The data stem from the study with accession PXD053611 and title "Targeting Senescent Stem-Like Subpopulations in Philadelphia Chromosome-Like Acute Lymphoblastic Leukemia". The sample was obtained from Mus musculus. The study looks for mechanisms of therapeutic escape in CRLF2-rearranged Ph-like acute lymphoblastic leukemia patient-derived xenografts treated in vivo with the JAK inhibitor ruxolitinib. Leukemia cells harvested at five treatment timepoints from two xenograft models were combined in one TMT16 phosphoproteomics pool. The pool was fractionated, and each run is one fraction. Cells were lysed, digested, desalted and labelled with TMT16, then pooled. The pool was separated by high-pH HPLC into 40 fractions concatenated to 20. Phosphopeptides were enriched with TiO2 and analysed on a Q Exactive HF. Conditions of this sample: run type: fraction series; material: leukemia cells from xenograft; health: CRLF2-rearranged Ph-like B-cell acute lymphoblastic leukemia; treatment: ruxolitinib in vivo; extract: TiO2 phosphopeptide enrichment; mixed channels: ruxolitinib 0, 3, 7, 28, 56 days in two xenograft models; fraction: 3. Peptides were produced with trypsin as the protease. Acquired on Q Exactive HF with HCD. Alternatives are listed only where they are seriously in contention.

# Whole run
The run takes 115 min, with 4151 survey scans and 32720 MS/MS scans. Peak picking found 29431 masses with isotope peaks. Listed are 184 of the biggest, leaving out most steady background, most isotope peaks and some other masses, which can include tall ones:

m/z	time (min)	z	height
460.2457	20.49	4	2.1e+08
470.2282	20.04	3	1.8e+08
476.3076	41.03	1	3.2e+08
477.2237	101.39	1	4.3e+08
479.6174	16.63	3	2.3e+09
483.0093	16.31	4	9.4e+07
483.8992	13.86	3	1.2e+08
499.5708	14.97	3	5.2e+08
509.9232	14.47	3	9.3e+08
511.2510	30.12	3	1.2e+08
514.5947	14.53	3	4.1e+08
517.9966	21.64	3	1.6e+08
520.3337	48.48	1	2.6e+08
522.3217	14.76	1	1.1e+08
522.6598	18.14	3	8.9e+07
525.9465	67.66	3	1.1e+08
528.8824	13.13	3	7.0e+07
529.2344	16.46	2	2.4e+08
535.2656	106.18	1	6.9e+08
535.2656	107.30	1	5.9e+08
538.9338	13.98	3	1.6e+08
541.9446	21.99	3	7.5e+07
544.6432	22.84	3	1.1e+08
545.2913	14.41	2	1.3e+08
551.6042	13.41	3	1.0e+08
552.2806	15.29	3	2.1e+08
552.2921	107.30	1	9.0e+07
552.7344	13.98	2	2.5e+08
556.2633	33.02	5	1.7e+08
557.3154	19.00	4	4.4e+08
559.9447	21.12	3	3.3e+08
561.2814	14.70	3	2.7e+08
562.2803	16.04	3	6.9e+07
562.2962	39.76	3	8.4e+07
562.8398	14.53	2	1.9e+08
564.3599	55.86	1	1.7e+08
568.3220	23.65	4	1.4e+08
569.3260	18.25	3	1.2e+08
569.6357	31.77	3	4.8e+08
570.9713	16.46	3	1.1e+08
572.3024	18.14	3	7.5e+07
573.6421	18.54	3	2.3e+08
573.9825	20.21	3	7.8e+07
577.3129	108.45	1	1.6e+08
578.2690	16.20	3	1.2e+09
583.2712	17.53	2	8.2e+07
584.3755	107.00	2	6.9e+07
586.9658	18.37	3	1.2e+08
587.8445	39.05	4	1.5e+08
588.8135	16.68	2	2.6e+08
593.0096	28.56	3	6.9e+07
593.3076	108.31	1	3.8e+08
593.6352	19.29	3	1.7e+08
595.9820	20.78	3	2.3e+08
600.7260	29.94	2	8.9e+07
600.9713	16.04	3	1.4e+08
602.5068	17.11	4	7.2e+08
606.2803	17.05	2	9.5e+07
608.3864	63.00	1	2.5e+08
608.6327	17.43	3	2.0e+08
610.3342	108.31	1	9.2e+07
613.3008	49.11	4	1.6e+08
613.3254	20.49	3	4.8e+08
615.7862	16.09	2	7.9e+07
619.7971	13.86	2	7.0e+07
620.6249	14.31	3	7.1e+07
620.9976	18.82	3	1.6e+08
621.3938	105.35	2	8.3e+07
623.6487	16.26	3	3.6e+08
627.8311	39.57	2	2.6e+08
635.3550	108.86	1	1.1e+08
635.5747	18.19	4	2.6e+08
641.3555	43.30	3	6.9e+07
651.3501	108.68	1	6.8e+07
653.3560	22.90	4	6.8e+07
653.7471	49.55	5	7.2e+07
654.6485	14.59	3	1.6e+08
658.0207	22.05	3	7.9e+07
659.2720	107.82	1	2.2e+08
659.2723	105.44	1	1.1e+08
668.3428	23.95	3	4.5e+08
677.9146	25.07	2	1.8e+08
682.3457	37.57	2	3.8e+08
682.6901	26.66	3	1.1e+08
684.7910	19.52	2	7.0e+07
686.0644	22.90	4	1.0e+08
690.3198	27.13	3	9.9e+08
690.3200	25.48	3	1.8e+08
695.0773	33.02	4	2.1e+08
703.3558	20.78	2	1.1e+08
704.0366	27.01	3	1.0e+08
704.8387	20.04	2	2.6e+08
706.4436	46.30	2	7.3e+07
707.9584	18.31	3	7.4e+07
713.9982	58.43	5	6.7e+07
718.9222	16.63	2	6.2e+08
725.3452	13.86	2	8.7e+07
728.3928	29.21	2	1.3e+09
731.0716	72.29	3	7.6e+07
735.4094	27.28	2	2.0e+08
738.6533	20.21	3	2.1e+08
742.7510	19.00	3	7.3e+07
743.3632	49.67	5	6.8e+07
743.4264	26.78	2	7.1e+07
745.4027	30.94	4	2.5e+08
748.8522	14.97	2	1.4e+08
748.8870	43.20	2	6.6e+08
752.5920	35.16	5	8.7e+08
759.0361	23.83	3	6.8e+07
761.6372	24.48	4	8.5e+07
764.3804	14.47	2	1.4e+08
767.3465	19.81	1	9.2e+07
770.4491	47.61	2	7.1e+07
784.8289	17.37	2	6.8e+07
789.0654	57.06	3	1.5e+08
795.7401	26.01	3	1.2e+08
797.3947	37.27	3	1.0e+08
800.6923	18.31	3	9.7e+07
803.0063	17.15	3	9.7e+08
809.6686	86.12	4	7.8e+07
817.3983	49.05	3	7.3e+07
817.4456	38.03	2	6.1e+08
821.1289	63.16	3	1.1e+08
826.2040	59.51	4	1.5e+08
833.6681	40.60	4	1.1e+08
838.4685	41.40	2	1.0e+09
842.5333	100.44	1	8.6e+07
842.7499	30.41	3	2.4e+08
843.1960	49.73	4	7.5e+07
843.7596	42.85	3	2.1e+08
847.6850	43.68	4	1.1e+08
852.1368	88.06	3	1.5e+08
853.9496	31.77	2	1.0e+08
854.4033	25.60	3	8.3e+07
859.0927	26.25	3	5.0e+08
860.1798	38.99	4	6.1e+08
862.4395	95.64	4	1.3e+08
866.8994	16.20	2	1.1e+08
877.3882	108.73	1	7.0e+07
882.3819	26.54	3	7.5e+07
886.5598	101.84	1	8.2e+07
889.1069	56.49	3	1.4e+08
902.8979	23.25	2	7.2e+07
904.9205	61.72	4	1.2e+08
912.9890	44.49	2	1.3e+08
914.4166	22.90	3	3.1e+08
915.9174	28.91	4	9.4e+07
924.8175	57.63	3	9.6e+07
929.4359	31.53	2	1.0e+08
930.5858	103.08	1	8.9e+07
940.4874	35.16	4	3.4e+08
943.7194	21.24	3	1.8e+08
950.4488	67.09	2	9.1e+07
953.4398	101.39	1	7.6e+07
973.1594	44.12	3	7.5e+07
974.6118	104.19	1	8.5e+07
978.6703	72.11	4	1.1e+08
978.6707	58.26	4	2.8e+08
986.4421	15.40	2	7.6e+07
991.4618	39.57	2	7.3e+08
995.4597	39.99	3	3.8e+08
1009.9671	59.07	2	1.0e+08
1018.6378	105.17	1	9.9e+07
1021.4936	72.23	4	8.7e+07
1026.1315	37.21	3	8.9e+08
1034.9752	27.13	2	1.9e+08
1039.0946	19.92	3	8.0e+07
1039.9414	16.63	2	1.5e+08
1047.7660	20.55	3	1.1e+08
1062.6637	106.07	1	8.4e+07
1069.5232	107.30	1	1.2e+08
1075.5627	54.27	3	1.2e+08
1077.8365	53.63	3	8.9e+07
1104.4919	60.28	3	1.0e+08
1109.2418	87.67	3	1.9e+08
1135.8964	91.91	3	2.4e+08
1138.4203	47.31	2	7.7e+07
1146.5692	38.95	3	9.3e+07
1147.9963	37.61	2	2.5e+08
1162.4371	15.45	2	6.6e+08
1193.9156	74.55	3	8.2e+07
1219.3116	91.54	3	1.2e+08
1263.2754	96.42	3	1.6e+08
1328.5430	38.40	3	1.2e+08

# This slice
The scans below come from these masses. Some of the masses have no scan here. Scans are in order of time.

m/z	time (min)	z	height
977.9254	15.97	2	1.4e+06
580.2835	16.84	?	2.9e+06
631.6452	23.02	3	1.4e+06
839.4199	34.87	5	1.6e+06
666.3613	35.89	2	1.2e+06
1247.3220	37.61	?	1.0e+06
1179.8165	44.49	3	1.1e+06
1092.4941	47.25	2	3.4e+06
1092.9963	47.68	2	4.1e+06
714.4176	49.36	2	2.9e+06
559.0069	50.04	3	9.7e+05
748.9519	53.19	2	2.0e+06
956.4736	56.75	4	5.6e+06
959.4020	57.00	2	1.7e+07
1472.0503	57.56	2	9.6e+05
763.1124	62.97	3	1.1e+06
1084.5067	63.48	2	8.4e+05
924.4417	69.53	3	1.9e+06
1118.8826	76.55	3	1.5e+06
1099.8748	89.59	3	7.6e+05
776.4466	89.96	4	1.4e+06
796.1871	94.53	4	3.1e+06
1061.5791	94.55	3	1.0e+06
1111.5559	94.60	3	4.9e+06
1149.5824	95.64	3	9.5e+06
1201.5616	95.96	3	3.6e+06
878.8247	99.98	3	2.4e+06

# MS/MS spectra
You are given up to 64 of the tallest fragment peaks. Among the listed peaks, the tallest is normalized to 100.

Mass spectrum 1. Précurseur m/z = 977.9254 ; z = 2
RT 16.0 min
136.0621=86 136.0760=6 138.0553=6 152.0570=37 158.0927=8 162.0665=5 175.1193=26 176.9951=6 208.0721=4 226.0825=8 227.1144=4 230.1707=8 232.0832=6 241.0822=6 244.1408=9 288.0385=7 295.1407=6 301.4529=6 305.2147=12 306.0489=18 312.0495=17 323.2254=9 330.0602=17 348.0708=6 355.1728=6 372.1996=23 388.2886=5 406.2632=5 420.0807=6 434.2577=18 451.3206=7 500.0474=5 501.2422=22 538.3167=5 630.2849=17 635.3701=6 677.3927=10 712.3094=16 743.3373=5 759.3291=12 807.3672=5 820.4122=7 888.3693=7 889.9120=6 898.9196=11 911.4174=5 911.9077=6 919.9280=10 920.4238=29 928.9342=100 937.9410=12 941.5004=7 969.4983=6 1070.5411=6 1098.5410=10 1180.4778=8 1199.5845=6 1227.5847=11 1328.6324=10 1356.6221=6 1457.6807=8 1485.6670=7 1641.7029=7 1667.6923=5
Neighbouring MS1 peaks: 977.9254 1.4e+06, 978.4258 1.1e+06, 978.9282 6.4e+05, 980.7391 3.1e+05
Fragment assignments: 175.1193 (y1 +R) | 434.2577 (b1 +(tmtpro)-E) | 677.3927 (b3 +SR) | 969.4983 (b5 +YE) | 1098.5410 (b6 +E) | 1227.5847 (b7 +E) | 1356.6221 (b8 +E) | 1485.6670 (b9 +E) | 743.3373 (b9 2+) | 807.3672 (b10 2+ +Q) | 158.0927 (y1-NH3) | 244.1408 (y2-H3PO4) | 372.1996 (y3-H3PO4) | 501.2422 (y4-H3PO4) | 630.2849 (y5-H3PO4) | 759.3291 (y6-H3PO4) | 888.3693 (y7-H3PO4) | 1180.4778 (y9-H3PO4) | 712.3094 (y11-H3PO4 2+) | 406.2632 (a1) | 941.5004 (a5) | 1070.5411 (a6) | 1199.5845 (a7) | 1328.6324 (a8) | 1457.6807 (a9) | 928.9342 (precursor-H3PO4 2+) | 136.0760 (imm. Y) | 305.2147 (whole tag)
Peptide matches:
1) (tmtpro)-ESRYEEEEEQS(ph)R - 99%

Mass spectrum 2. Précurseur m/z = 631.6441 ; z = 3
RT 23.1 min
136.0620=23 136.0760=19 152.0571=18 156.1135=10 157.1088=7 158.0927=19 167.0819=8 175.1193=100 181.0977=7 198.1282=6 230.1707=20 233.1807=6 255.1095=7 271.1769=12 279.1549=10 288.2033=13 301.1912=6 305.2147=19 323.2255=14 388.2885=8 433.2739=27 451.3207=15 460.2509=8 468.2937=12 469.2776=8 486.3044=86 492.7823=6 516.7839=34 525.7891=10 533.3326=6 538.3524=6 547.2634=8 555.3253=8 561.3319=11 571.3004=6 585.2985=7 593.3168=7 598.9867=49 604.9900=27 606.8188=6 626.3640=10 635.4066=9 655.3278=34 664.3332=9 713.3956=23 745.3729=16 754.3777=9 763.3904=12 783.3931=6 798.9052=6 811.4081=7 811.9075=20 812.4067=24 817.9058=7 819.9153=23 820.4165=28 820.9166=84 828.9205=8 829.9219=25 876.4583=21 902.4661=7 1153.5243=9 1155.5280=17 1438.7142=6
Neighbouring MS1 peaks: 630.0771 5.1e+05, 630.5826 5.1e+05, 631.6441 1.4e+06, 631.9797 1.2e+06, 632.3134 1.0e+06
Fragment assignments: 175.1193 (y1 +R) | 288.2033 (y2 +L) | 486.3044 (y4 +PT) | 433.2739 (b1 +(tmtpro)-Q) | 561.3319 (b2 +Q) | 763.3904 (b4 +SD) | 460.2509 (b5 2+ +R) | 585.2985 (b7 2+ +YS) | 157.1088 (y1-H2O) | 158.0927 (y1-NH3) | 271.1769 (y2-NH3) | 468.2937 (y4-H2O) | 469.2776 (y4-NH3) | 555.3253 (y5-H3PO4) | 626.3640 (y6-H3PO4) | 713.3956 (y7-H3PO4) | 876.4583 (y8-H3PO4) | 516.7839 (y9-H3PO4 2+) | 902.4661 (b5-NH3) | 655.3278 (b9-H3PO4 2+) | 754.3777 (b11-H3PO4 2+) | 533.3326 (a2) | 598.9867 (precursor-H3PO4 3+) | 136.0760 (imm. Y) | 305.2147 (whole tag)
Peptide matches:
1) (tmtpro)-QQSDRYSAS(ph)PTLR - 99%

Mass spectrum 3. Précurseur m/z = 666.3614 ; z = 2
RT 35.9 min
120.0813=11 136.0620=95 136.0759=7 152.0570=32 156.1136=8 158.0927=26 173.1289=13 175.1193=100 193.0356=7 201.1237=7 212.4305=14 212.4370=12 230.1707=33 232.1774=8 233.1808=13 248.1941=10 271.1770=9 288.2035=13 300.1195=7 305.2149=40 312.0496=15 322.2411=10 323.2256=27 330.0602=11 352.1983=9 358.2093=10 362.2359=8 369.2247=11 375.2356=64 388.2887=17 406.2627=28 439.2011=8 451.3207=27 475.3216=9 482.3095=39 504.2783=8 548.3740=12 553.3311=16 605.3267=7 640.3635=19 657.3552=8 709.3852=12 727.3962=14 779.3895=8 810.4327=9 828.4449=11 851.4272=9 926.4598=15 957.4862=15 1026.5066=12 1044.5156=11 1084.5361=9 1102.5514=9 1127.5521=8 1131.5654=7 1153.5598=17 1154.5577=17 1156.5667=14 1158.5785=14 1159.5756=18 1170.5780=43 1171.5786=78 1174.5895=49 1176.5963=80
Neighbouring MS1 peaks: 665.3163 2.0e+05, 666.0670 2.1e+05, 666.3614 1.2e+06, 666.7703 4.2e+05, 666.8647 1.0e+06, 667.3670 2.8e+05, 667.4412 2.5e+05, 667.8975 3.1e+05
Fragment assignments: 175.1193 (y1 +R) | 288.2035 (y2 +L) | 375.2356 (y3 +S) | 504.2783 (y4 +E) | 605.3267 (y5 +T) | 779.3895 (y7 +SS) | 926.4598 (y8 +F) | 406.2627 (b1 +(tmtpro)-T) | 553.3311 (b2 +F) | 640.3635 (b3 +S) | 727.3962 (b4 +S) | 828.4449 (b5 +T) | 957.4862 (b6 +E) | 1044.5156 (b7 +S) | 158.0927 (y1-NH3) | 271.1770 (y2-NH3) | 358.2093 (y3-NH3) | 709.3852 (b4-H2O) | 810.4327 (b5-H2O) | 1026.5066 (b7-H2O) | 657.3552 (precursor-H2O 2+) | 120.0813 (imm. F) | 305.2149 (whole tag)
Peptide matches:
1) (tmtpro)-TFSSTESLR - 99%

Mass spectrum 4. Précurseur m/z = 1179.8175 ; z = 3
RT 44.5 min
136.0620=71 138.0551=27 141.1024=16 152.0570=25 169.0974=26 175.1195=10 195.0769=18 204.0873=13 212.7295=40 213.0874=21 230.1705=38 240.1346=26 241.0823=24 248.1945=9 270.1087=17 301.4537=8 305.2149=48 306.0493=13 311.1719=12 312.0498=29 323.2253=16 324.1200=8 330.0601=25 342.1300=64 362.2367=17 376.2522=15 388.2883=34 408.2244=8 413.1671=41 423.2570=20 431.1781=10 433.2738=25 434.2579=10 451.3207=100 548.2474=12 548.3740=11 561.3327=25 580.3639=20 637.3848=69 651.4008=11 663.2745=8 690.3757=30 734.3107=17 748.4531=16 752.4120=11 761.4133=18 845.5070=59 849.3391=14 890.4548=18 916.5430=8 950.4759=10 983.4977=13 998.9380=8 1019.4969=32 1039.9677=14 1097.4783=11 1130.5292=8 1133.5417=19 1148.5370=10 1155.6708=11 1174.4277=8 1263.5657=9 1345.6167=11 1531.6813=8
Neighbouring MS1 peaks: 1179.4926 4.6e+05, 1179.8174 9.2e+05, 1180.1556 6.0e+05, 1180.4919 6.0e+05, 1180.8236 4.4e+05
Fragment assignments: 451.3207 (y1 +K(tmtpro)) | 580.3639 (y2 +E) | 637.3848 (y3 +G) | 752.4120 (y4 +D) | 362.2367 (b1 +(tmtpro)-G) | 433.2738 (b2 +A) | 561.3327 (b3 +Q) | 690.3757 (b4 +E) | 761.4133 (b5 +A) | 890.4548 (b6 +E) | 1019.4969 (b7 +E) | 1133.5417 (b8 +N) | 1345.6167 (b10 +PD) | 1531.6813 (b12 +AD) | 1039.9677 (b16 2+) | 1097.4783 (b17 2+ +D) | 950.4759 (y6-H3PO4) | 548.2474 (int. DREF) | 305.2149 (whole tag)
Peptide matches:
1) (tmtpro)-GAQEAEENPDADREFDDES(ph)S(ph)EDGEK(tmtpro) - 99%

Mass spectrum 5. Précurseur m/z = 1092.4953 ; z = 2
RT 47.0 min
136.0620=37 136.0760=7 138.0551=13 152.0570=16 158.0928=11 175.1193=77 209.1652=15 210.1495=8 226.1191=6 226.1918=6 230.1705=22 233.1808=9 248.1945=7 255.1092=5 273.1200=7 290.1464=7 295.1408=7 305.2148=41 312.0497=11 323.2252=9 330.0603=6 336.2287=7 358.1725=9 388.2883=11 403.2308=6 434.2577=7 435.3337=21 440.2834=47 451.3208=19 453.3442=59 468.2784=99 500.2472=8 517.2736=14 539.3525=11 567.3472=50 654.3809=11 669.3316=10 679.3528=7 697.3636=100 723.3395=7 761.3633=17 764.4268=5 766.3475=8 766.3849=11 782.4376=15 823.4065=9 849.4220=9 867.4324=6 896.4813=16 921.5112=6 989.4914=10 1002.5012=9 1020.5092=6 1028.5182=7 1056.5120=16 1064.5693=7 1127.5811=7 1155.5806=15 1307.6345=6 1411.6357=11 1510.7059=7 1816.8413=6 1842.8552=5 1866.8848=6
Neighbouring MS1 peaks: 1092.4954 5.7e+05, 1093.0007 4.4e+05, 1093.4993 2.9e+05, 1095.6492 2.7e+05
Fragment assignments: 175.1193 (y1 +R) | 290.1464 (y2 +D) | 403.2308 (y3 +I) | 517.2736 (y4 +N) | 761.3633 (y6 +PM(ox)) | 468.2784 (b1 +(tmtpro)-Y) | 567.3472 (b2 +V) | 654.3809 (b3 +S) | 782.4376 (b4 +Q) | 896.4813 (b5 +N) | 1056.5120 (b6 +C(cam)) | 1155.5806 (b7 +V) | 158.0928 (y1-NH3) | 273.1200 (y2-NH3) | 500.2472 (y4-NH3) | 697.3636 (y6-CH4SO) | 764.4268 (b4-H2O) | 440.2834 (a1) | 539.3525 (a2) | 1028.5182 (a6) | 1127.5811 (a7) | 136.0760 (imm. Y) | 305.2148 (whole tag)
Peptide matches:
1) (tmtpro)-YVSQNC(cam)VTS(ph)PM(ox)NIDR - 95%
2) (tmtpro)-YVSQNC(cam)VT(ph)SPM(ox)NIDR - 5%
The fragments leave the site open.

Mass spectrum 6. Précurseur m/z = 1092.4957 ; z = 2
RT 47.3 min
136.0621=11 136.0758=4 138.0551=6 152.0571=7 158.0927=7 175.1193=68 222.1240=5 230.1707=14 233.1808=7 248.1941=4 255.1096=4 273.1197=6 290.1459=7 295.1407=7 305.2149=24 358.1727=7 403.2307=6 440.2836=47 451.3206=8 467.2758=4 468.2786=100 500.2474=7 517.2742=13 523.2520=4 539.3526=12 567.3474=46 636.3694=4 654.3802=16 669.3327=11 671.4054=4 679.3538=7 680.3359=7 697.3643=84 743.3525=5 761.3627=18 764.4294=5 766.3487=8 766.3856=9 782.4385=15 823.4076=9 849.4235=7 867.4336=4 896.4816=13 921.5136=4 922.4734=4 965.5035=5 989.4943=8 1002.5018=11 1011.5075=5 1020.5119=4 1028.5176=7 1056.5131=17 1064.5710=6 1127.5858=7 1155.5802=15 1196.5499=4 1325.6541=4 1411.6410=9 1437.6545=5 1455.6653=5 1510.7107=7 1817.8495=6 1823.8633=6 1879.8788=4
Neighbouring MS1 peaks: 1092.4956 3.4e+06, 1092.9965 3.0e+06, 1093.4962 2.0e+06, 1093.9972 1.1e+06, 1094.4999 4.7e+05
The same precursor as scan 5 and at about the same time. The peaks in common include that scan's b5, b6, b7, y1, y2, y3, y4 and y6.
Fragment assignments: 175.1193 (y1 +R) | 290.1459 (y2 +D) | 403.2307 (y3 +I) | 517.2742 (y4 +N) | 761.3627 (y6 +PM(ox)) | 468.2786 (b1 +(tmtpro)-Y) | 567.3474 (b2 +V) | 654.3802 (b3 +S) | 782.4385 (b4 +Q) | 896.4816 (b5 +N) | 1056.5131 (b6 +C(cam)) | 1155.5802 (b7 +V) | 158.0927 (y1-NH3) | 273.1197 (y2-NH3) | 500.2474 (y4-NH3) | 697.3643 (y6-CH4SO) | 743.3525 (y6-H2O) | 636.3694 (b3-H2O) | 764.4294 (b4-H2O) | 1325.6541 (b9-H3PO4) | 440.2836 (a1) | 539.3526 (a2) | 1028.5176 (a6) | 1127.5858 (a7) | 136.0758 (imm. Y) | 305.2149 (whole tag)
Peptide matches:
1) (tmtpro)-YVSQNC(cam)VTS(ph)PM(ox)NIDR - 95%

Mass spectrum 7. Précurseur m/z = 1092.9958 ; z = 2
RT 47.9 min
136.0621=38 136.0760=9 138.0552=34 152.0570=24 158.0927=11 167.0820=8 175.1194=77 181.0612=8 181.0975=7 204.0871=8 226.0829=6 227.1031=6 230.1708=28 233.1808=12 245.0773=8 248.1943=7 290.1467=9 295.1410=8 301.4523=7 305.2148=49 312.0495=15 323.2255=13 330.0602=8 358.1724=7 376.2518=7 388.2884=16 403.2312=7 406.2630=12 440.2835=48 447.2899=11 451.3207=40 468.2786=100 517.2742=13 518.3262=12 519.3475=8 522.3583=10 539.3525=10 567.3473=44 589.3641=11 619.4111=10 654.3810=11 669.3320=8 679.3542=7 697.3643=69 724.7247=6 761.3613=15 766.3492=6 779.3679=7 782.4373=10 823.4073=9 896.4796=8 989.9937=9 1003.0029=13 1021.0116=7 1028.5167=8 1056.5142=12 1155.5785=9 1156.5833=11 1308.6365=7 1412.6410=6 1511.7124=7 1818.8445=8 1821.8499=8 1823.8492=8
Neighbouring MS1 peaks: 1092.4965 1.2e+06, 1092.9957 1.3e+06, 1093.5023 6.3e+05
Fragment assignments: 175.1194 (y1 +R) | 290.1467 (y2 +D) | 403.2312 (y3 +I) | 517.2742 (y4 +N) | 761.3613 (y6 +PM(ox)) | 468.2786 (b1 +(tmtpro)-Y) | 567.3473 (b2 +V) | 654.3810 (b3 +S) | 782.4373 (b4 +Q) | 896.4796 (b5 +N) | 1056.5142 (b6 +C(cam)) | 1155.5785 (b7 +V) | 158.0927 (y1-NH3) | 697.3643 (y6-CH4SO) | 440.2835 (a1) | 539.3525 (a2) | 1028.5167 (a6) | 136.0760 (imm. Y) | 305.2148 (whole tag) | 1156.5833 (b7 isotope)
Peptide matches:
1) (tmtpro)-YVSQNC(cam)VTS(ph)PM(ox)NIDR as its M+1 isotope - 90%
2) (tmtpro)-YVSQNC(cam)VT(ph)SPM(ox)NIDR as its M+1 isotope - 10%
The fragments leave the site open.

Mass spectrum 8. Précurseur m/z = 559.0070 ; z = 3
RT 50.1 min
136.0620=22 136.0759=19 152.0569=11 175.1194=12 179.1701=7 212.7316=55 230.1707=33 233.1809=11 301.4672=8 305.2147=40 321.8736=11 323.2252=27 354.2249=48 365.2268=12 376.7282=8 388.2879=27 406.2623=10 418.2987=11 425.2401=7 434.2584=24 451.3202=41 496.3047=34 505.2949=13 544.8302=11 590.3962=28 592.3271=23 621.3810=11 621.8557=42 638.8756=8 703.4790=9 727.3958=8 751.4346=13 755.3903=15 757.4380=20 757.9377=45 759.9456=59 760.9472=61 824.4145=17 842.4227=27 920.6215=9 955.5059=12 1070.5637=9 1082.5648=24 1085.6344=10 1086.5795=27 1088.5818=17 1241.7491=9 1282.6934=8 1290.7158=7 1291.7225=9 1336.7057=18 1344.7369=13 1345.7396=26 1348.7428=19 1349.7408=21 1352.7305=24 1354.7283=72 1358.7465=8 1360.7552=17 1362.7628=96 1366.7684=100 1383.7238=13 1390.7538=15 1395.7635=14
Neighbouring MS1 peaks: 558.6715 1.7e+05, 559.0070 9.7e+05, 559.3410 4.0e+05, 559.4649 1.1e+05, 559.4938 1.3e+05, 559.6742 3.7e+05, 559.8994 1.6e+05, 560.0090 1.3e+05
Fragment assignments: 451.3202 (y1 +K(tmtpro)) | 920.6215 (y5) | 1241.7491 (y8 +ASY) | 621.3810 (y8 2+) | 434.2584 (b1 +(tmtpro)-E) | 505.2949 (b2 +A) | 592.3271 (b3 +S) | 755.3903 (b4 +Y) | 842.4227 (b5 +S) | 955.5059 (b6 +L) | 590.3962 (y2-NH3) | 703.4790 (y3-NH3) | 824.4145 (b5-H2O) | 406.2623 (a1) | 727.3958 (a4) | 136.0759 (imm. Y) | 305.2147 (whole tag)
Peptide matches:
1) (tmtpro)-EASYSLIRK(tmtpro) - 99%

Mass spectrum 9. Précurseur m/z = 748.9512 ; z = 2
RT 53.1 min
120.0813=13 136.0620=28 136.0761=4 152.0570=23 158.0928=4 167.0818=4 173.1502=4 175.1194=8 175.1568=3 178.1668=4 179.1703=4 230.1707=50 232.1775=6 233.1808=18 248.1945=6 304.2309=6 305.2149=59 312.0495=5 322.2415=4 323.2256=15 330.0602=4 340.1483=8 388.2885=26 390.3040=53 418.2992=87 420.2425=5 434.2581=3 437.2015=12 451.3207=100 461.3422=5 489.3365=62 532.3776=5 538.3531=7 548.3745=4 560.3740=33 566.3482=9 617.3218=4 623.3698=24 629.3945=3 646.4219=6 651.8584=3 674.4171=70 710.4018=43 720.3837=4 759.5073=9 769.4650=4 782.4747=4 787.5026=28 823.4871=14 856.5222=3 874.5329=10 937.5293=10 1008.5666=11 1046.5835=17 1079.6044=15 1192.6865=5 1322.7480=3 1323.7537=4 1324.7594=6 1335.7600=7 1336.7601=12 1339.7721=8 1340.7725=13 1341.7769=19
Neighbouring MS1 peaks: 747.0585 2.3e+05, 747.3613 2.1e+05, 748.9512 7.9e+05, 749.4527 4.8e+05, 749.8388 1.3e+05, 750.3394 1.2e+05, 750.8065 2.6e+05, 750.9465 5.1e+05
Fragment assignments: 451.3207 (y1 +K(tmtpro)) | 566.3482 (y2 +D) | 623.3698 (y3 +G) | 710.4018 (y4 +S) | 823.4871 (y5 +I) | 937.5293 (y6 +N) | 1008.5666 (y7 +A) | 1079.6044 (y8 +A) | 418.2992 (b1 +(tmtpro)-L) | 489.3365 (b2 +A) | 560.3740 (b3 +A) | 674.4171 (b4 +N) | 787.5026 (b5 +I) | 874.5329 (b6 +S) | 1046.5835 (b8 +GD) | 856.5222 (b6-H2O) | 390.3040 (a1) | 461.3422 (a2) | 532.3776 (a3) | 646.4219 (a4) | 759.5073 (a5) | 305.2149 (whole tag)
Peptide matches:
1) (tmtpro)-LAANISGDK(tmtpro) - 99%

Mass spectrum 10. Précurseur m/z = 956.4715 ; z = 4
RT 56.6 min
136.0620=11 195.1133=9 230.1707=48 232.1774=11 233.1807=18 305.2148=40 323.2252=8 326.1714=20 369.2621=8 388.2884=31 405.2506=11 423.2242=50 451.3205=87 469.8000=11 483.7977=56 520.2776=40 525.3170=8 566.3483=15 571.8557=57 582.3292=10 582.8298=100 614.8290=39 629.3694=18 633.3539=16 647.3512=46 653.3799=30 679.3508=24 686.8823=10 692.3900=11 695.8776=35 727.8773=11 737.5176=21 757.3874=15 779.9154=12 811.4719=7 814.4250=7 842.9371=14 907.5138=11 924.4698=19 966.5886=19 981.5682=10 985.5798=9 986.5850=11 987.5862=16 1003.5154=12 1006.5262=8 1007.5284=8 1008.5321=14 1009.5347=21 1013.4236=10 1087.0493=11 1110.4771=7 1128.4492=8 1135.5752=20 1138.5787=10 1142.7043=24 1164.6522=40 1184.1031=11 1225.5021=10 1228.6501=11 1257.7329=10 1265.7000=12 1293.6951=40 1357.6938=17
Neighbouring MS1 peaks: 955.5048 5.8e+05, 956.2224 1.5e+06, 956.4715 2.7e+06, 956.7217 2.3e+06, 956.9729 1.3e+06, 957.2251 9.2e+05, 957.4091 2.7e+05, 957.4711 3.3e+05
Fragment assignments: 451.3205 (y1 +K(tmtpro)) | 566.3483 (y2 +D) | 653.3799 (y3 +S) | 1142.7043 (y5 +GK(tmtpro)) | 571.8557 (y5 2+) | 1257.7329 (y6 +D) | 629.3694 (y6 2+) | 686.8823 (y7 2+ +D) | 779.9154 (y9 2+ +GE) | 520.2776 (y9 3+) | 737.5176 (b1 +(tmtpro)-K(tmtpro)) | 369.2621 (b1 2+) | 966.5886 (b3 +ND) | 483.7977 (b3 2+) | 1228.6501 (b5 +M(ox)D) | 614.8290 (b5 2+) | 1357.6938 (b6 +E) | 679.3508 (b6 2+) | 727.8773 (b7 2+ +P) | 814.4250 (y10-H3PO4 2+) | 842.9371 (y11-H3PO4 2+) | 924.4698 (y12-H3PO4 2+) | 1087.0493 (y15-H3PO4 2+) | 1135.5752 (y16-H3PO4 2+) | 1184.1031 (y17-H3PO4 2+) | 1164.6522 (b5-CH4SO) | 1293.6951 (b6-CH4SO) | 195.1133 (int. PP) | 326.1714 (int. PLD) | 405.2506 (int. PPPL) | 423.2242 (int. PPLD) | 692.3900 (int. DGK(tmtpro)S) | 305.2148 (whole tag)
Peptide matches:
1) (tmtpro)-K(tmtpro)NDM(ox)DEPPPLDYGS(ph)GEDDGK(tmtpro)SDK(tmtpro) as its M+1 isotope - 99%

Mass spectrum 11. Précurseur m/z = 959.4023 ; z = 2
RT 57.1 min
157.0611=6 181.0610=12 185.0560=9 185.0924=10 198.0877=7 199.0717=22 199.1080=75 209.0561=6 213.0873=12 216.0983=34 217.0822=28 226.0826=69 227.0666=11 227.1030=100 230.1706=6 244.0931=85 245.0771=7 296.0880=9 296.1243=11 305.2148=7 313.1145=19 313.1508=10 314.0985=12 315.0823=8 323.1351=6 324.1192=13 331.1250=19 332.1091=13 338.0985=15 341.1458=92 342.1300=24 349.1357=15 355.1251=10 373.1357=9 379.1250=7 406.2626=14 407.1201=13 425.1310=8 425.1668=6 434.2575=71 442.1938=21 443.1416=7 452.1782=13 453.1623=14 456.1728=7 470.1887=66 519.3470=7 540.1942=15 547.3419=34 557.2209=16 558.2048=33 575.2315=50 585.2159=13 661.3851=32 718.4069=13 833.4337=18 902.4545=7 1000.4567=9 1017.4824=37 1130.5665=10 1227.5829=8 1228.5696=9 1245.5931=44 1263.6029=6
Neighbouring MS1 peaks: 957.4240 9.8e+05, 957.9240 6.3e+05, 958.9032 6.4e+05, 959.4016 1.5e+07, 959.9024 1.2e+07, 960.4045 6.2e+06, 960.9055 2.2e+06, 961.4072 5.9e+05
Fragment assignments: 349.1357 (y3 +NES) | 575.2315 (y5 +PE) | 434.2575 (b1 +(tmtpro)-E) | 547.3419 (b2 +L) | 661.3851 (b3 +N) | 718.4069 (b4 +G) | 833.4337 (b5 +D) | 217.0822 (y2-H2O) | 331.1250 (y3-H2O) | 332.1091 (y3-NH3) | 557.2209 (y5-H2O) | 558.2048 (y5-NH3) | 902.4545 (b6-H3PO4) | 1017.4824 (b7-H3PO4) | 1130.5665 (b8-H3PO4) | 1245.5931 (b9-H3PO4) | 406.2626 (a1) | 519.3470 (a2) | 323.1351 (int. PEN-H2O) | 324.1192 (int. DPE-H2O) | 341.1458 (int. PEN) | 342.1300 (int. DPE) | 355.1251 (int. ENE-H2O) | 373.1357 (int. ENE) | 456.1728 (int. DPEN) | 470.1887 (int. PENE) | 305.2148 (whole tag)
Peptide matches:
1) (tmtpro)-ELNGDS(ph)DLDPENES - 99%

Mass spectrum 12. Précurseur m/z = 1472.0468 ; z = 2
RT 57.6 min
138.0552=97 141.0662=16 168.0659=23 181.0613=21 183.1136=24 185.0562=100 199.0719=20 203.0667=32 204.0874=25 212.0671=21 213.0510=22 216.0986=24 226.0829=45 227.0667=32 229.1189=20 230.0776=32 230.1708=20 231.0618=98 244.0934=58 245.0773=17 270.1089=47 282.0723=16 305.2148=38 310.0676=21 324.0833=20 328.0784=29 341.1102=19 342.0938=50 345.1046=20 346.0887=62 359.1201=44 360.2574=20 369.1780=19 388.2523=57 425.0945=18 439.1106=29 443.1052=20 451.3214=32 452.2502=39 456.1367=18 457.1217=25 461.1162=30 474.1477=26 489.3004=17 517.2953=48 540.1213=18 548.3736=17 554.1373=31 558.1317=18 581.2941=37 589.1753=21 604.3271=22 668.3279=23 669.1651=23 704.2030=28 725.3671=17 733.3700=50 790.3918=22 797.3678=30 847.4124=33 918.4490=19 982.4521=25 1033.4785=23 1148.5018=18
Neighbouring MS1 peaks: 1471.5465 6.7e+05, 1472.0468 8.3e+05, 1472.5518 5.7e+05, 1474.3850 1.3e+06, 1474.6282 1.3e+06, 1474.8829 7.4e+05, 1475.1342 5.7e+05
Fragment assignments: none made
Peptide matches: unknown

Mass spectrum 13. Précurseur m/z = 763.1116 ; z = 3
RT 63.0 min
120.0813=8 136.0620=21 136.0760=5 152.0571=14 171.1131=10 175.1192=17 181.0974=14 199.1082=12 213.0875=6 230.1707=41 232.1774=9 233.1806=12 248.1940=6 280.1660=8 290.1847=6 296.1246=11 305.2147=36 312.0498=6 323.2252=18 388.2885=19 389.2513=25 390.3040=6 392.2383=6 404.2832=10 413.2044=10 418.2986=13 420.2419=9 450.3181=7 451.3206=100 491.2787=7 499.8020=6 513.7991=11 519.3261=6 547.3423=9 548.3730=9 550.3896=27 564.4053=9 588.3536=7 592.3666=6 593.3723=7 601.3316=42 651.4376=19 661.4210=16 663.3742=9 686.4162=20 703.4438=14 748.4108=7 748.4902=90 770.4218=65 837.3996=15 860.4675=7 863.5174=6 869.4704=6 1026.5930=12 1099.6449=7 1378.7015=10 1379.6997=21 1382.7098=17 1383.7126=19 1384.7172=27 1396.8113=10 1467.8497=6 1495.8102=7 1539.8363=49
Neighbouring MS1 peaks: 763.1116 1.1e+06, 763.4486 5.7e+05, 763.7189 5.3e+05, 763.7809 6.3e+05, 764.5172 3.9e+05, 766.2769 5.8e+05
Fragment assignments: 451.3206 (y1 +K(tmtpro)) | 550.3896 (y2 +V) | 651.4376 (y3 +T) | 748.4902 (y4 +P) | 863.5174 (y5 +D) | 418.2986 (b1 +(tmtpro)-L) | 547.3423 (b2 +E) | 703.4438 (b3 +R) | 1026.5930 (b6 +PPE) | 513.7991 (b6 2+) | 663.3742 (b9 2+ +TPT) | 1539.8363 (b11 +VD) | 770.4218 (b11 2+) | 869.4704 (b13 2+ +PT) | 686.4162 (b3-NH3) | 392.2383 (b4-NH3 2+) | 860.4675 (b13-H2O 2+) | 390.3040 (a1) | 171.1131 (int. TP-CO) | 181.0974 (int. TP-H2O) | 199.1082 (int. TP) | 213.0875 (int. DP) | 413.2044 (int. PTVD) | 305.2147 (whole tag)
Peptide matches:
1) (tmtpro)-LERPPETPTVDPTVK(tmtpro) - 99%

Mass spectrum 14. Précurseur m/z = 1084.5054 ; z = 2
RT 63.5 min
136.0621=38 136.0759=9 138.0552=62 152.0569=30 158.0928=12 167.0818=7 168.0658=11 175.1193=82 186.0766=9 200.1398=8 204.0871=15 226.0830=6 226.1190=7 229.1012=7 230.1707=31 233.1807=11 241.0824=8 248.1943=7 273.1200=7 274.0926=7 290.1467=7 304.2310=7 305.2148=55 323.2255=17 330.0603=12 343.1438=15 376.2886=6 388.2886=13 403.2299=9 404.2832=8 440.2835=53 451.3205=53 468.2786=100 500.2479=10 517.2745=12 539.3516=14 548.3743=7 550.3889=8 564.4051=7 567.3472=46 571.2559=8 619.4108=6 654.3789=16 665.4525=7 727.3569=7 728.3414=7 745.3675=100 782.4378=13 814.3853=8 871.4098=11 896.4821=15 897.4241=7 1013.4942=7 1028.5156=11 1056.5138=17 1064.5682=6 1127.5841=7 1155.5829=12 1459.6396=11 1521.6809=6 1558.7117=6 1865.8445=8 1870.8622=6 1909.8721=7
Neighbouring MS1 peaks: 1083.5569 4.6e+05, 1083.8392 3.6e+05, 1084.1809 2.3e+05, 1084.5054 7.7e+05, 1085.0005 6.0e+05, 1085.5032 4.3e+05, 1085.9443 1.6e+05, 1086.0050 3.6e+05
Relative to scan 5, this peptide measures about 15.98 Da lighter. Recurring here: that scan's b4, b5, b6, b7, y1, y2, y3 and y4. Moved by the same mass: scan 5's y6 to 745.3675.
Fragment assignments: 175.1193 (y1 +R) | 290.1467 (y2 +D) | 403.2299 (y3 +I) | 517.2745 (y4 +N) | 745.3675 (y6 +PM) | 468.2786 (b1 +(tmtpro)-Y) | 567.3472 (b2 +V) | 654.3789 (b3 +S) | 782.4378 (b4 +Q) | 896.4821 (b5 +N) | 1056.5138 (b6 +C(cam)) | 1155.5829 (b7 +V) | 158.0928 (y1-NH3) | 273.1200 (y2-NH3) | 500.2479 (y4-NH3) | 727.3569 (y6-H2O) | 728.3414 (y6-NH3) | 814.3853 (y7-H3PO4) | 440.2835 (a1) | 539.3516 (a2) | 1028.5156 (a6) | 1127.5841 (a7) | 229.1012 (int. PM) | 343.1438 (int. PMN) | 571.2559 (int. PMNID) | 136.0759 (imm. Y) | 305.2148 (whole tag)
Peptide matches:
1) (tmtpro)-YVSQNC(cam)VTS(ph)PMNIDR - 90%

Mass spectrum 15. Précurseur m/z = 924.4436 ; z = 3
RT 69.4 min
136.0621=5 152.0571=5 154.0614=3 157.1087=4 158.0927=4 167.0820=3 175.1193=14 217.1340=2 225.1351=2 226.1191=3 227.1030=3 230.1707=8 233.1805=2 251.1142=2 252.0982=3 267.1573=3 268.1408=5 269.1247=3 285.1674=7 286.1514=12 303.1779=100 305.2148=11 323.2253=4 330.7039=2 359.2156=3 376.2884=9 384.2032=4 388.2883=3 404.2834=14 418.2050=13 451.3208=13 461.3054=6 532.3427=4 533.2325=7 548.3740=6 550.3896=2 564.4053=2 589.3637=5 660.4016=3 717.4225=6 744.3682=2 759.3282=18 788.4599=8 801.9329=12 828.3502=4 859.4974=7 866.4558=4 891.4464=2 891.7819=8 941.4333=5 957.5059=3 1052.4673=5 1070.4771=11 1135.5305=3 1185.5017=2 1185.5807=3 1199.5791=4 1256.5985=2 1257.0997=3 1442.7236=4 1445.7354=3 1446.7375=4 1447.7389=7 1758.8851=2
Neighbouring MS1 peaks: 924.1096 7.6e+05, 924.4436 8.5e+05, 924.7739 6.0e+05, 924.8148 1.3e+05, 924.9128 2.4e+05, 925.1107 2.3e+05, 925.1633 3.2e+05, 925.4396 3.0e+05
Fragment assignments: 175.1193 (y1 +R) | 303.1779 (y2 +Q) | 418.2050 (y3 +D) | 533.2325 (y4 +D) | 759.3282 (y6 +PE) | 404.2834 (b1 +(tmtpro)-V) | 461.3054 (b2 +G) | 532.3427 (b3 +A) | 589.3637 (b4 +G) | 660.4016 (b5 +A) | 717.4225 (b6 +G) | 788.4599 (b7 +A) | 859.4974 (b8 +A) | 801.9329 (b14 2+) | 866.4558 (b15 2+ +E) | 157.1087 (y1-H2O) | 158.0927 (y1-NH3) | 285.1674 (y2-H2O) | 286.1514 (y2-NH3) | 828.3502 (y7-H3PO4) | 941.4333 (y8-H3PO4) | 1070.4771 (y9-H3PO4) | 1185.5017 (y10-H3PO4) | 957.5059 (b17-H3PO4 2+) | 1185.5807 (b21-H3PO4 2+) | 376.2884 (a1) | 891.4464 (precursor-H3PO4 3+) | 227.1030 (int. PE) | 744.3682 (int. PFREVD) | 305.2148 (whole tag) | 891.7819 (precursor-H3PO4 3+ isotope)
Peptide matches:
1) (tmtpro)-VGAGAGAAPFREVDEIS(ph)PEDDQR as its M+1 isotope - 99%

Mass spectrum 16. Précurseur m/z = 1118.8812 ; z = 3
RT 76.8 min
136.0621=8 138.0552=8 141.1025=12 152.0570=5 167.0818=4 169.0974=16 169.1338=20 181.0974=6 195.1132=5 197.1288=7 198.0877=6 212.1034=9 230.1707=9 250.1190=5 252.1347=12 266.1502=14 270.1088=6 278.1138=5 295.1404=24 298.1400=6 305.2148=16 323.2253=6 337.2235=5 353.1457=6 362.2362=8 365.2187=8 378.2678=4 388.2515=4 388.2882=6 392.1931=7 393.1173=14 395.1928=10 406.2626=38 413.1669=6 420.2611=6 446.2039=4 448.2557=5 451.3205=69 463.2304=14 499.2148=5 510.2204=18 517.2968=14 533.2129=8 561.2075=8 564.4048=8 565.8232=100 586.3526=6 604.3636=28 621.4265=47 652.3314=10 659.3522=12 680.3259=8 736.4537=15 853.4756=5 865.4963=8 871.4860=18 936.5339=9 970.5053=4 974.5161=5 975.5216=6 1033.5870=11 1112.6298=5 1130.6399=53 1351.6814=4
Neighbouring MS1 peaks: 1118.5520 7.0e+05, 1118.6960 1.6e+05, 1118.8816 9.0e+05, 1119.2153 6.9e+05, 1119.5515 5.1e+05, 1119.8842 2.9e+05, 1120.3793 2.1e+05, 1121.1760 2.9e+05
Fragment assignments: 451.3205 (y1 +K(tmtpro)) | 564.4048 (y2 +I) | 621.4265 (y3 +G) | 736.4537 (y4 +D) | 865.4963 (y5 +E) | 936.5339 (y6 +A) | 1033.5870 (y7 +P) | 517.2968 (y7 2+) | 1130.6399 (y8 +P) | 565.8232 (y8 2+) | 406.2626 (b1 +(tmtpro)-T) | 604.3636 (b3 +PT) | 1112.6298 (y8-H2O) | 586.3526 (b3-H2O) | 871.4860 (b6-H3PO4) | 378.2678 (a1) | 141.1025 (int. PA-CO) | 169.0974 (int. PA) | 169.1338 (int. PV-CO) | 195.1132 (int. PP) | 197.1288 (int. PV) | 212.1034 (int. PN) | 266.1502 (int. PAP) | 270.1088 (int. PGD) | 298.1400 (int. PAE) | 365.2187 (int. PAPV) | 393.1173 (int. PNT(ph)) | 395.1928 (int. PPAE) | 413.1669 (int. PAED) | 499.2148 (int. PGDTQ) | 510.2204 (int. PPAED) | 561.2075 (int. PNT(ph)PA) | 305.2148 (whole tag)
Peptide matches:
1) (tmtpro)-TPTPST(ph)PGDTQPNT(ph)PAPVPPAEDGIK(tmtpro) as its M+1 isotope - 40%
2) (tmtpro)-TPTPST(ph)PGDT(ph)QPNTPAPVPPAEDGIK(tmtpro) as its M+1 isotope - 25%
3) (tmtpro)-TPTPS(ph)TPGDTQPNT(ph)PAPVPPAEDGIK(tmtpro) as its M+1 isotope - 15%
4) (tmtpro)-TPTPS(ph)TPGDT(ph)QPNTPAPVPPAEDGIK(tmtpro) as its M+1 isotope - 10%
The fragments leave the site open.

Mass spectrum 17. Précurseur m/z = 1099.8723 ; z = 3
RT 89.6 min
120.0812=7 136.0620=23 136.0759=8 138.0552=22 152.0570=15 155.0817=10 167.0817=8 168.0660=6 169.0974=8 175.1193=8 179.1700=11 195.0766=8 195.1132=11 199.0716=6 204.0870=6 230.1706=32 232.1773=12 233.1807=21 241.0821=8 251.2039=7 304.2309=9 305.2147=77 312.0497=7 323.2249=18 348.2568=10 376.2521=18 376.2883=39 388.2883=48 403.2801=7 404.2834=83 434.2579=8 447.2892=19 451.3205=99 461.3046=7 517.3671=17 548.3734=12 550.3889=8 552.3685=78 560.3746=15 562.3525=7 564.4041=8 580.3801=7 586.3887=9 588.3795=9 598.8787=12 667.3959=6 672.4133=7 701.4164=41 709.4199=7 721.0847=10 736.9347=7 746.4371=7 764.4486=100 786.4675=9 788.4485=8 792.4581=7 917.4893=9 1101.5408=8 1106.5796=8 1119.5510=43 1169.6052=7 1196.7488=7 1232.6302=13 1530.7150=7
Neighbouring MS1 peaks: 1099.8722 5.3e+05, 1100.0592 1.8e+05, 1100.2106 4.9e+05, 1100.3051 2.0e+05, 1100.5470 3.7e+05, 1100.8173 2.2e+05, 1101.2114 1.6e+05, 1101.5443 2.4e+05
Fragment assignments: 451.3205 (y1 +K(tmtpro)) | 552.3685 (y2 +T) | 667.3959 (y3 +D) | 764.4486 (y4 +P) | 1196.7488 (y5 +K(tmtpro)) | 598.8787 (y5 2+) | 672.4133 (y6 2+ +F) | 736.9347 (y7 2+ +E) | 786.4675 (y8 2+ +V) | 404.2834 (b1 +(tmtpro)-V) | 517.3671 (b2 +I) | 746.4371 (y4-H2O) | 586.3887 (b3-H3PO4) | 701.4164 (b4-H3PO4) | 788.4485 (b5-H3PO4) | 917.4893 (b6-H3PO4) | 1119.5510 (b8-H3PO4) | 1232.6302 (b9-H3PO4) | 376.2883 (a1) | 580.3801 (int. FK(tmtpro)) | 709.4199 (int. EFK(tmtpro)) | 792.4581 (int. FK(tmtpro)PD) | 120.0812 (imm. F) | 305.2147 (whole tag)
Peptide matches:
1) (tmtpro)-VIS(ph)DSESDIGGS(ph)DVEFK(tmtpro)PDTK(tmtpro) - 85%
2) (tmtpro)-VISDS(ph)ESDIGGS(ph)DVEFK(tmtpro)PDTK(tmtpro) - 10%
The fragments leave the site open.

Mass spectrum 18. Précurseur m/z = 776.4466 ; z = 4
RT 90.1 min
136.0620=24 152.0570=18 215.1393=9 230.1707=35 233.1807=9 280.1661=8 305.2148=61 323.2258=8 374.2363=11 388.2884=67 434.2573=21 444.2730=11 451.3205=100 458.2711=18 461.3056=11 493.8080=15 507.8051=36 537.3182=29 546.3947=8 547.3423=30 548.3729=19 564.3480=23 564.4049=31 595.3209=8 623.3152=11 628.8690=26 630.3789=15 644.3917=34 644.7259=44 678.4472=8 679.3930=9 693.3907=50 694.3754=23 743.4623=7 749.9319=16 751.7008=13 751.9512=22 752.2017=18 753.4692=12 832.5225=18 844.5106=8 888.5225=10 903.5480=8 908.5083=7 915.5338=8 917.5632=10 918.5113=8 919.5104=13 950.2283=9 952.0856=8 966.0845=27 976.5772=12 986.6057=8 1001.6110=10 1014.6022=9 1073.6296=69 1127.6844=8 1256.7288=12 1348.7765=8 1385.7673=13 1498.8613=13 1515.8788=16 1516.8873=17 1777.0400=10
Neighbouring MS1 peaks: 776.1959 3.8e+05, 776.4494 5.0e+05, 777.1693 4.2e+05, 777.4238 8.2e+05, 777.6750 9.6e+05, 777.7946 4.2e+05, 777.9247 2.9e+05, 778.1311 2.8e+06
Fragment assignments: 451.3205 (y1 +K(tmtpro)) | 564.4049 (y2 +L) | 678.4472 (y3 +N) | 832.5225 (y5 +GP) | 976.5772 (y7 +GS) | 1073.6296 (y8 +P) | 537.3182 (y8 2+) | 753.4692 (y9 2+ +K(tmtpro)) | 546.3947 (y2-H2O) | 915.5338 (b6-H3PO4) | 458.2711 (b6-H3PO4 2+) | 1014.6022 (b7-H3PO4) | 507.8051 (b7-H3PO4 2+) | 1127.6844 (b8-H3PO4) | 564.3480 (b8-H3PO4 2+) | 1256.7288 (b9-H3PO4) | 628.8690 (b9-H3PO4 2+) | 1385.7673 (b10-H3PO4) | 693.3907 (b10-H3PO4 2+) | 1498.8613 (b11-H3PO4) | 749.9319 (b11-H3PO4 2+) | 966.0845 (b12-H3PO4 2+) | 751.7008 (precursor-H3PO4 4+) | 305.2148 (whole tag) | 751.9512 (precursor-H3PO4 4+ isotope) | 752.2017 (precursor-H3PO4 4+ 2nd isotope)
Peptide matches:
1) (tmtpro)-SRQGS(ph)LVLEELK(tmtpro)PGSGPNLK(tmtpro) as its M+1 isotope - 50%
2) (tmtpro)-S(ph)RQGSLVLEELK(tmtpro)PGSGPNLK(tmtpro) as its M+1 isotope - 45%
The fragments leave the site open.

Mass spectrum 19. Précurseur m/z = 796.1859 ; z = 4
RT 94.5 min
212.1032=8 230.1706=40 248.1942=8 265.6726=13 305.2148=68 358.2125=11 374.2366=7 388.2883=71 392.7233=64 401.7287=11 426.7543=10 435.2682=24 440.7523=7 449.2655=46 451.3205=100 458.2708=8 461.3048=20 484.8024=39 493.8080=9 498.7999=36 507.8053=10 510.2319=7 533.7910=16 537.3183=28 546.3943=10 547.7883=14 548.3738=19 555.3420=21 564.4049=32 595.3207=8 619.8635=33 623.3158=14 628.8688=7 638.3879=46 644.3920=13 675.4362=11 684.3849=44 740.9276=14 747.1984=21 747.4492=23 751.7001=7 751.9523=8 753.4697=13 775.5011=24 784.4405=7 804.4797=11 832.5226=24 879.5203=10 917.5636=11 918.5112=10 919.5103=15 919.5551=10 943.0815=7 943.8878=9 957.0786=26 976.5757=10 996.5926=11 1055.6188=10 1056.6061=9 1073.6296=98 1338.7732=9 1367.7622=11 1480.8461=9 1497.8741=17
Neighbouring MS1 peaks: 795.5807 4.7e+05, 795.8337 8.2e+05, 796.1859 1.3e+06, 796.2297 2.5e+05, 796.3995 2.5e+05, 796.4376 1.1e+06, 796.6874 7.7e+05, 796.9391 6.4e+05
Fragment assignments: 451.3205 (y1 +K(tmtpro)) | 564.4049 (y2 +L) | 775.5011 (y4 +PN) | 832.5226 (y5 +G) | 919.5551 (y6 +S) | 976.5757 (y7 +G) | 1073.6296 (y8 +P) | 537.3183 (y8 2+) | 753.4697 (y9 2+ +K(tmtpro)) | 546.3943 (y2-H2O) | 1055.6188 (y8-H2O) | 1056.6061 (y8-NH3) | 265.6726 (b2-H3PO4 2+) | 358.2125 (b4-H3PO4 2+) | 547.7883 (b7-H3PO4 2+) | 510.2319 (int. PGSGPN) | 675.4362 (int. ELK(tmtpro)) | 804.4797 (int. EELK(tmtpro)) | 305.2148 (whole tag)
Peptide matches:
1) (tmtpro)-S(ph)RQGS(ph)LVLEELK(tmtpro)PGSGPNLK(tmtpro) - 99%

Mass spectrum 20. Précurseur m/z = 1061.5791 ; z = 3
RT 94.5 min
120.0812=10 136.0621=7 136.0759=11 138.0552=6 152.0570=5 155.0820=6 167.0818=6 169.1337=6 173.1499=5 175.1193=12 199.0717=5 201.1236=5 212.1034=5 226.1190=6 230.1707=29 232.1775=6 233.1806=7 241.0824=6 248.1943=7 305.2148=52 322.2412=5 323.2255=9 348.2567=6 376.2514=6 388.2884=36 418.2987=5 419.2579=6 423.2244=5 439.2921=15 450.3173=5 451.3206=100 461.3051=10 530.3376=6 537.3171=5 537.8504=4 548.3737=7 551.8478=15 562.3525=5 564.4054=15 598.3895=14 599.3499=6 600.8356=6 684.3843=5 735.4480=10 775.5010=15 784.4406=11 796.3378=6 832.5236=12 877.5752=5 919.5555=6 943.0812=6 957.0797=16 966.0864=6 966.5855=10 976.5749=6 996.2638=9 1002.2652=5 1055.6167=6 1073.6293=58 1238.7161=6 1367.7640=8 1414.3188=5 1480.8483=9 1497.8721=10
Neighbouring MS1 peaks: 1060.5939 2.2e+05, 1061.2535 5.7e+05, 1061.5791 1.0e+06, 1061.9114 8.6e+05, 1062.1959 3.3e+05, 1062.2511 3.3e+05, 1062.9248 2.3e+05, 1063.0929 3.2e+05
Fragment assignments: 451.3206 (y1 +K(tmtpro)) | 564.4054 (y2 +L) | 775.5010 (y4 +PN) | 832.5236 (y5 +G) | 919.5555 (y6 +S) | 976.5749 (y7 +G) | 1073.6293 (y8 +P) | 537.3171 (y8 2+) | 1055.6167 (y8-H2O) | 530.3376 (b2-H3PO4) | 305.2148 (whole tag)
Peptide matches:
1) (tmtpro)-S(ph)RQGS(ph)LVLEELK(tmtpro)PGSGPNLK(tmtpro) as its M+1 isotope - 85%

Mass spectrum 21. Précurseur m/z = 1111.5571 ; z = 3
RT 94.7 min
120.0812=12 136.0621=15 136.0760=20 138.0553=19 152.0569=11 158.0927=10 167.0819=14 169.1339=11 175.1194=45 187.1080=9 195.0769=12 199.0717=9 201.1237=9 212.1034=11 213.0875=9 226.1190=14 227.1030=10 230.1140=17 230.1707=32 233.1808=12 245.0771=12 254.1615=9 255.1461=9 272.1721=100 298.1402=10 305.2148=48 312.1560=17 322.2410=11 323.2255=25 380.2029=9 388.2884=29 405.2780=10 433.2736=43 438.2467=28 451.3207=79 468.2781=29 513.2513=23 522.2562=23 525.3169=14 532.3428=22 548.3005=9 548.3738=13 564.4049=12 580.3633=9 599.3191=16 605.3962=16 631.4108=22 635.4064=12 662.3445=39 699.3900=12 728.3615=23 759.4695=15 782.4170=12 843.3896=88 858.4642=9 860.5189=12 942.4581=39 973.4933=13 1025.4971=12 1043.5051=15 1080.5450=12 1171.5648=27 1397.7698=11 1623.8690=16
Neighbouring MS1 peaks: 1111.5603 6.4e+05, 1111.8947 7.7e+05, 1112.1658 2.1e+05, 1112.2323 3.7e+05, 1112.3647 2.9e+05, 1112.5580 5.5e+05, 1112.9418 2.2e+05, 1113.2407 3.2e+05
Fragment assignments: 175.1194 (y1 +R) | 272.1721 (y2 +P) | 433.2736 (b1 +(tmtpro)-Q) | 532.3428 (b2 +V) | 631.4108 (b3 +V) | 759.4695 (b4 +Q) | 860.5189 (b5 +T) | 158.0927 (y1-NH3) | 254.1615 (y2-H2O) | 255.1461 (y2-NH3) | 525.3169 (y5-H3PO4) | 782.4170 (y8-H3PO4) | 1080.5450 (y11-H3PO4) | 405.2780 (a1) | 120.0812 (imm. F) | 305.2148 (whole tag)
Peptide matches:
1) (tmtpro)-QVVQTPNT(ph)VLSTPFRTPSNGAEGLT(ph)PR as its M+1 isotope - 40%
2) (tmtpro)-QVVQTPNTVLSTPFRT(ph)PSNGAEGLT(ph)PR as its M+1 isotope - 20%
3) (tmtpro)-QVVQT(ph)PNTVLSTPFRTPSNGAEGLT(ph)PR as its M+1 isotope - 15%
4) (tmtpro)-QVVQTPNTVLST(ph)PFRTPSNGAEGLT(ph)PR as its M+1 isotope - 10%
The fragments leave the site open.

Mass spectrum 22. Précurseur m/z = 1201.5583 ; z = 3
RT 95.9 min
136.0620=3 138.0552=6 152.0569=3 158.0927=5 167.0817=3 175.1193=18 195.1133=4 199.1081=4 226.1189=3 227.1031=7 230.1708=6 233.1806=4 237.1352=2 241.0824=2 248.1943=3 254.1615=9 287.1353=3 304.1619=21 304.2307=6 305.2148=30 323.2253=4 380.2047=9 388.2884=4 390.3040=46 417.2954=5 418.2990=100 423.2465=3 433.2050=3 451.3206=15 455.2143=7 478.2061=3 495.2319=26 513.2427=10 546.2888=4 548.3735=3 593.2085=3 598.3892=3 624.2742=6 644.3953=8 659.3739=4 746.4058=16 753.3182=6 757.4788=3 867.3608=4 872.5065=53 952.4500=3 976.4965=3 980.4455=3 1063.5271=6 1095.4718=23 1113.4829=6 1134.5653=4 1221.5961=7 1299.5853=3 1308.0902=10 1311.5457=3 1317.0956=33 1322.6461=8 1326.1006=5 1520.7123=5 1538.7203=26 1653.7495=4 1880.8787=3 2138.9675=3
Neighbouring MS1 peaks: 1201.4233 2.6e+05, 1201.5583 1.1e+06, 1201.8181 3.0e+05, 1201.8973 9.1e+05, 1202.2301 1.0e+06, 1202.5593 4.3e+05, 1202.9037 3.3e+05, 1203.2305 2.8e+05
Fragment assignments: 175.1193 (y1 +R) | 304.1619 (y2 +E) | 433.2050 (y3 +E) | 546.2888 (y4 +L) | 659.3739 (y5 +L) | 746.4058 (y6 +S) | 976.4965 (y8 +TE) | 1063.5271 (y9 +S) | 1134.5653 (y10 +A) | 1221.5961 (y11 +S) | 1322.6461 (y12 +T) | 1538.7203 (y14 +SE) | 1653.7495 (y15 +D) | 1880.8787 (y17 +NL) | 2138.9675 (y19 +EE) | 418.2990 (b1 +(tmtpro)-L) | 644.3953 (b3 +PE) | 757.4788 (b4 +L) | 872.5065 (b5 +D) | 158.0927 (y1-NH3) | 287.1353 (y2-NH3) | 1520.7123 (y14-H2O) | 1317.0956 (y24-H3PO4 2+) | 390.3040 (a1) | 199.1081 (int. PE-CO) | 227.1031 (int. PE) | 254.1615 (int. PR) | 455.2143 (int. PELD) | 593.2085 (int. PRGS(ph)D) | 305.2148 (whole tag)
Peptide matches:
1) (tmtpro)-LPELDPRGS(ph)DEENLDSETSASTESLLEER - 99%

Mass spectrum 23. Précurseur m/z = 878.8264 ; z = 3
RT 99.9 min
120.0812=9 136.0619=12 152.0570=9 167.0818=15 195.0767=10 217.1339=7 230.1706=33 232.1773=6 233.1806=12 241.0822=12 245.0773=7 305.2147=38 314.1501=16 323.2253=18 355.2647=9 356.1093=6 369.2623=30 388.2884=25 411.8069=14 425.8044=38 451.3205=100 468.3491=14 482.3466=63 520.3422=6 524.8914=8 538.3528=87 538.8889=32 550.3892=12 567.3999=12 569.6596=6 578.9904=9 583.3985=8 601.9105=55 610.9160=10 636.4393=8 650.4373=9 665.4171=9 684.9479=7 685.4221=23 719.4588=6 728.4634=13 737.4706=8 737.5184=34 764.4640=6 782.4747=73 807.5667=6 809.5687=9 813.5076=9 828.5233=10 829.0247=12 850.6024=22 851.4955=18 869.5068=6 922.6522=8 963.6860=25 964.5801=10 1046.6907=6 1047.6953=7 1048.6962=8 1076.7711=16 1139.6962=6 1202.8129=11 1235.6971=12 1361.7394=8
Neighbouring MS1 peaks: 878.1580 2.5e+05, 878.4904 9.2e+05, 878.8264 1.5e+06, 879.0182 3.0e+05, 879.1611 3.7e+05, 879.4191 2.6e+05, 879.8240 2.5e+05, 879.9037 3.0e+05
Fragment assignments: 451.3205 (y1 +K(tmtpro)) | 538.3528 (y2 +S) | 685.4221 (y3 +F) | 782.4747 (y4 +P) | 737.5184 (b1 +(tmtpro)-K(tmtpro)) | 369.2623 (b1 2+) | 850.6024 (b2 +L) | 425.8044 (b2 2+) | 963.6860 (b3 +L) | 482.3466 (b3 2+) | 1076.7711 (b4 +L) | 538.8889 (b4 2+) | 567.3999 (b5 2+ +G) | 520.3422 (y2-H2O) | 764.4640 (y4-H2O) | 851.4955 (y5-H3PO4) | 964.5801 (y6-H3PO4) | 1235.6971 (y9-H3PO4) | 1202.8129 (b6-H3PO4) | 601.9105 (b6-H3PO4 2+) | 650.4373 (b7-H3PO4 2+) | 737.4706 (b9-H3PO4 2+) | 120.0812 (imm. F) | 305.2147 (whole tag)
Peptide matches:
1) (tmtpro)-K(tmtpro)LLLGS(ph)PSSLS(ph)PFSK(tmtpro) as its M+1 isotope - 95%

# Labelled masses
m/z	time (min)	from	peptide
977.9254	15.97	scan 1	(tmtpro)-ESRYEEEEEQS(ph)R
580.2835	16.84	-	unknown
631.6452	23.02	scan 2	(tmtpro)-QQSDRYSAS(ph)PTLR
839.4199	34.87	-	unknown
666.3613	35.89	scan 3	(tmtpro)-TFSSTESLR
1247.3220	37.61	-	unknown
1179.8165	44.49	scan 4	(tmtpro)-GAQEAEENPDADREFDDES(ph)S(ph)EDGEK(tmtpro)
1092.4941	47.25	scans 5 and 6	(tmtpro)-YVSQNC(cam)VTS(ph)PM(ox)NIDR
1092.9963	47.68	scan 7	(tmtpro)-YVSQNC(cam)VTS(ph)PM(ox)NIDR as its M+1 isotope (site uncertain)
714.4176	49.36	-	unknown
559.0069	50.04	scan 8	(tmtpro)-EASYSLIRK(tmtpro)
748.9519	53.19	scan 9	(tmtpro)-LAANISGDK(tmtpro)
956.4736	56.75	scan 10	(tmtpro)-K(tmtpro)NDM(ox)DEPPPLDYGS(ph)GEDDGK(tmtpro)SDK(tmtpro) as its M+1 isotope
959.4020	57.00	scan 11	(tmtpro)-ELNGDS(ph)DLDPENES
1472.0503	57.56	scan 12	unknown
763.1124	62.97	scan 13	(tmtpro)-LERPPETPTVDPTVK(tmtpro)
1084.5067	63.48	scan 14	(tmtpro)-YVSQNC(cam)VTS(ph)PMNIDR
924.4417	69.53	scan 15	(tmtpro)-VGAGAGAAPFREVDEIS(ph)PEDDQR as its M+1 isotope
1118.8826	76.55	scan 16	(tmtpro)-TPTPST(ph)PGDTQPNT(ph)PAPVPPAEDGIK(tmtpro) as its M+1 isotope (site uncertain)
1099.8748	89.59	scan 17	(tmtpro)-VIS(ph)DSESDIGGS(ph)DVEFK(tmtpro)PDTK(tmtpro) (site uncertain)
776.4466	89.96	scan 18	(tmtpro)-SRQGS(ph)LVLEELK(tmtpro)PGSGPNLK(tmtpro) as its M+1 isotope (site uncertain)
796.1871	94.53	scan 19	(tmtpro)-S(ph)RQGS(ph)LVLEELK(tmtpro)PGSGPNLK(tmtpro)
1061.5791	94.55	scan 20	(tmtpro)-S(ph)RQGS(ph)LVLEELK(tmtpro)PGSGPNLK(tmtpro) as its M+1 isotope
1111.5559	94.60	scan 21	(tmtpro)-QVVQTPNT(ph)VLSTPFRTPSNGAEGLT(ph)PR as its M+1 isotope (only a guess)
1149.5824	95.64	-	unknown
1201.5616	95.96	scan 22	(tmtpro)-LPELDPRGS(ph)DEENLDSETSASTESLLEER
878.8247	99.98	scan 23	(tmtpro)-K(tmtpro)LLLGS(ph)PSSLS(ph)PFSK(tmtpro) as its M+1 isotope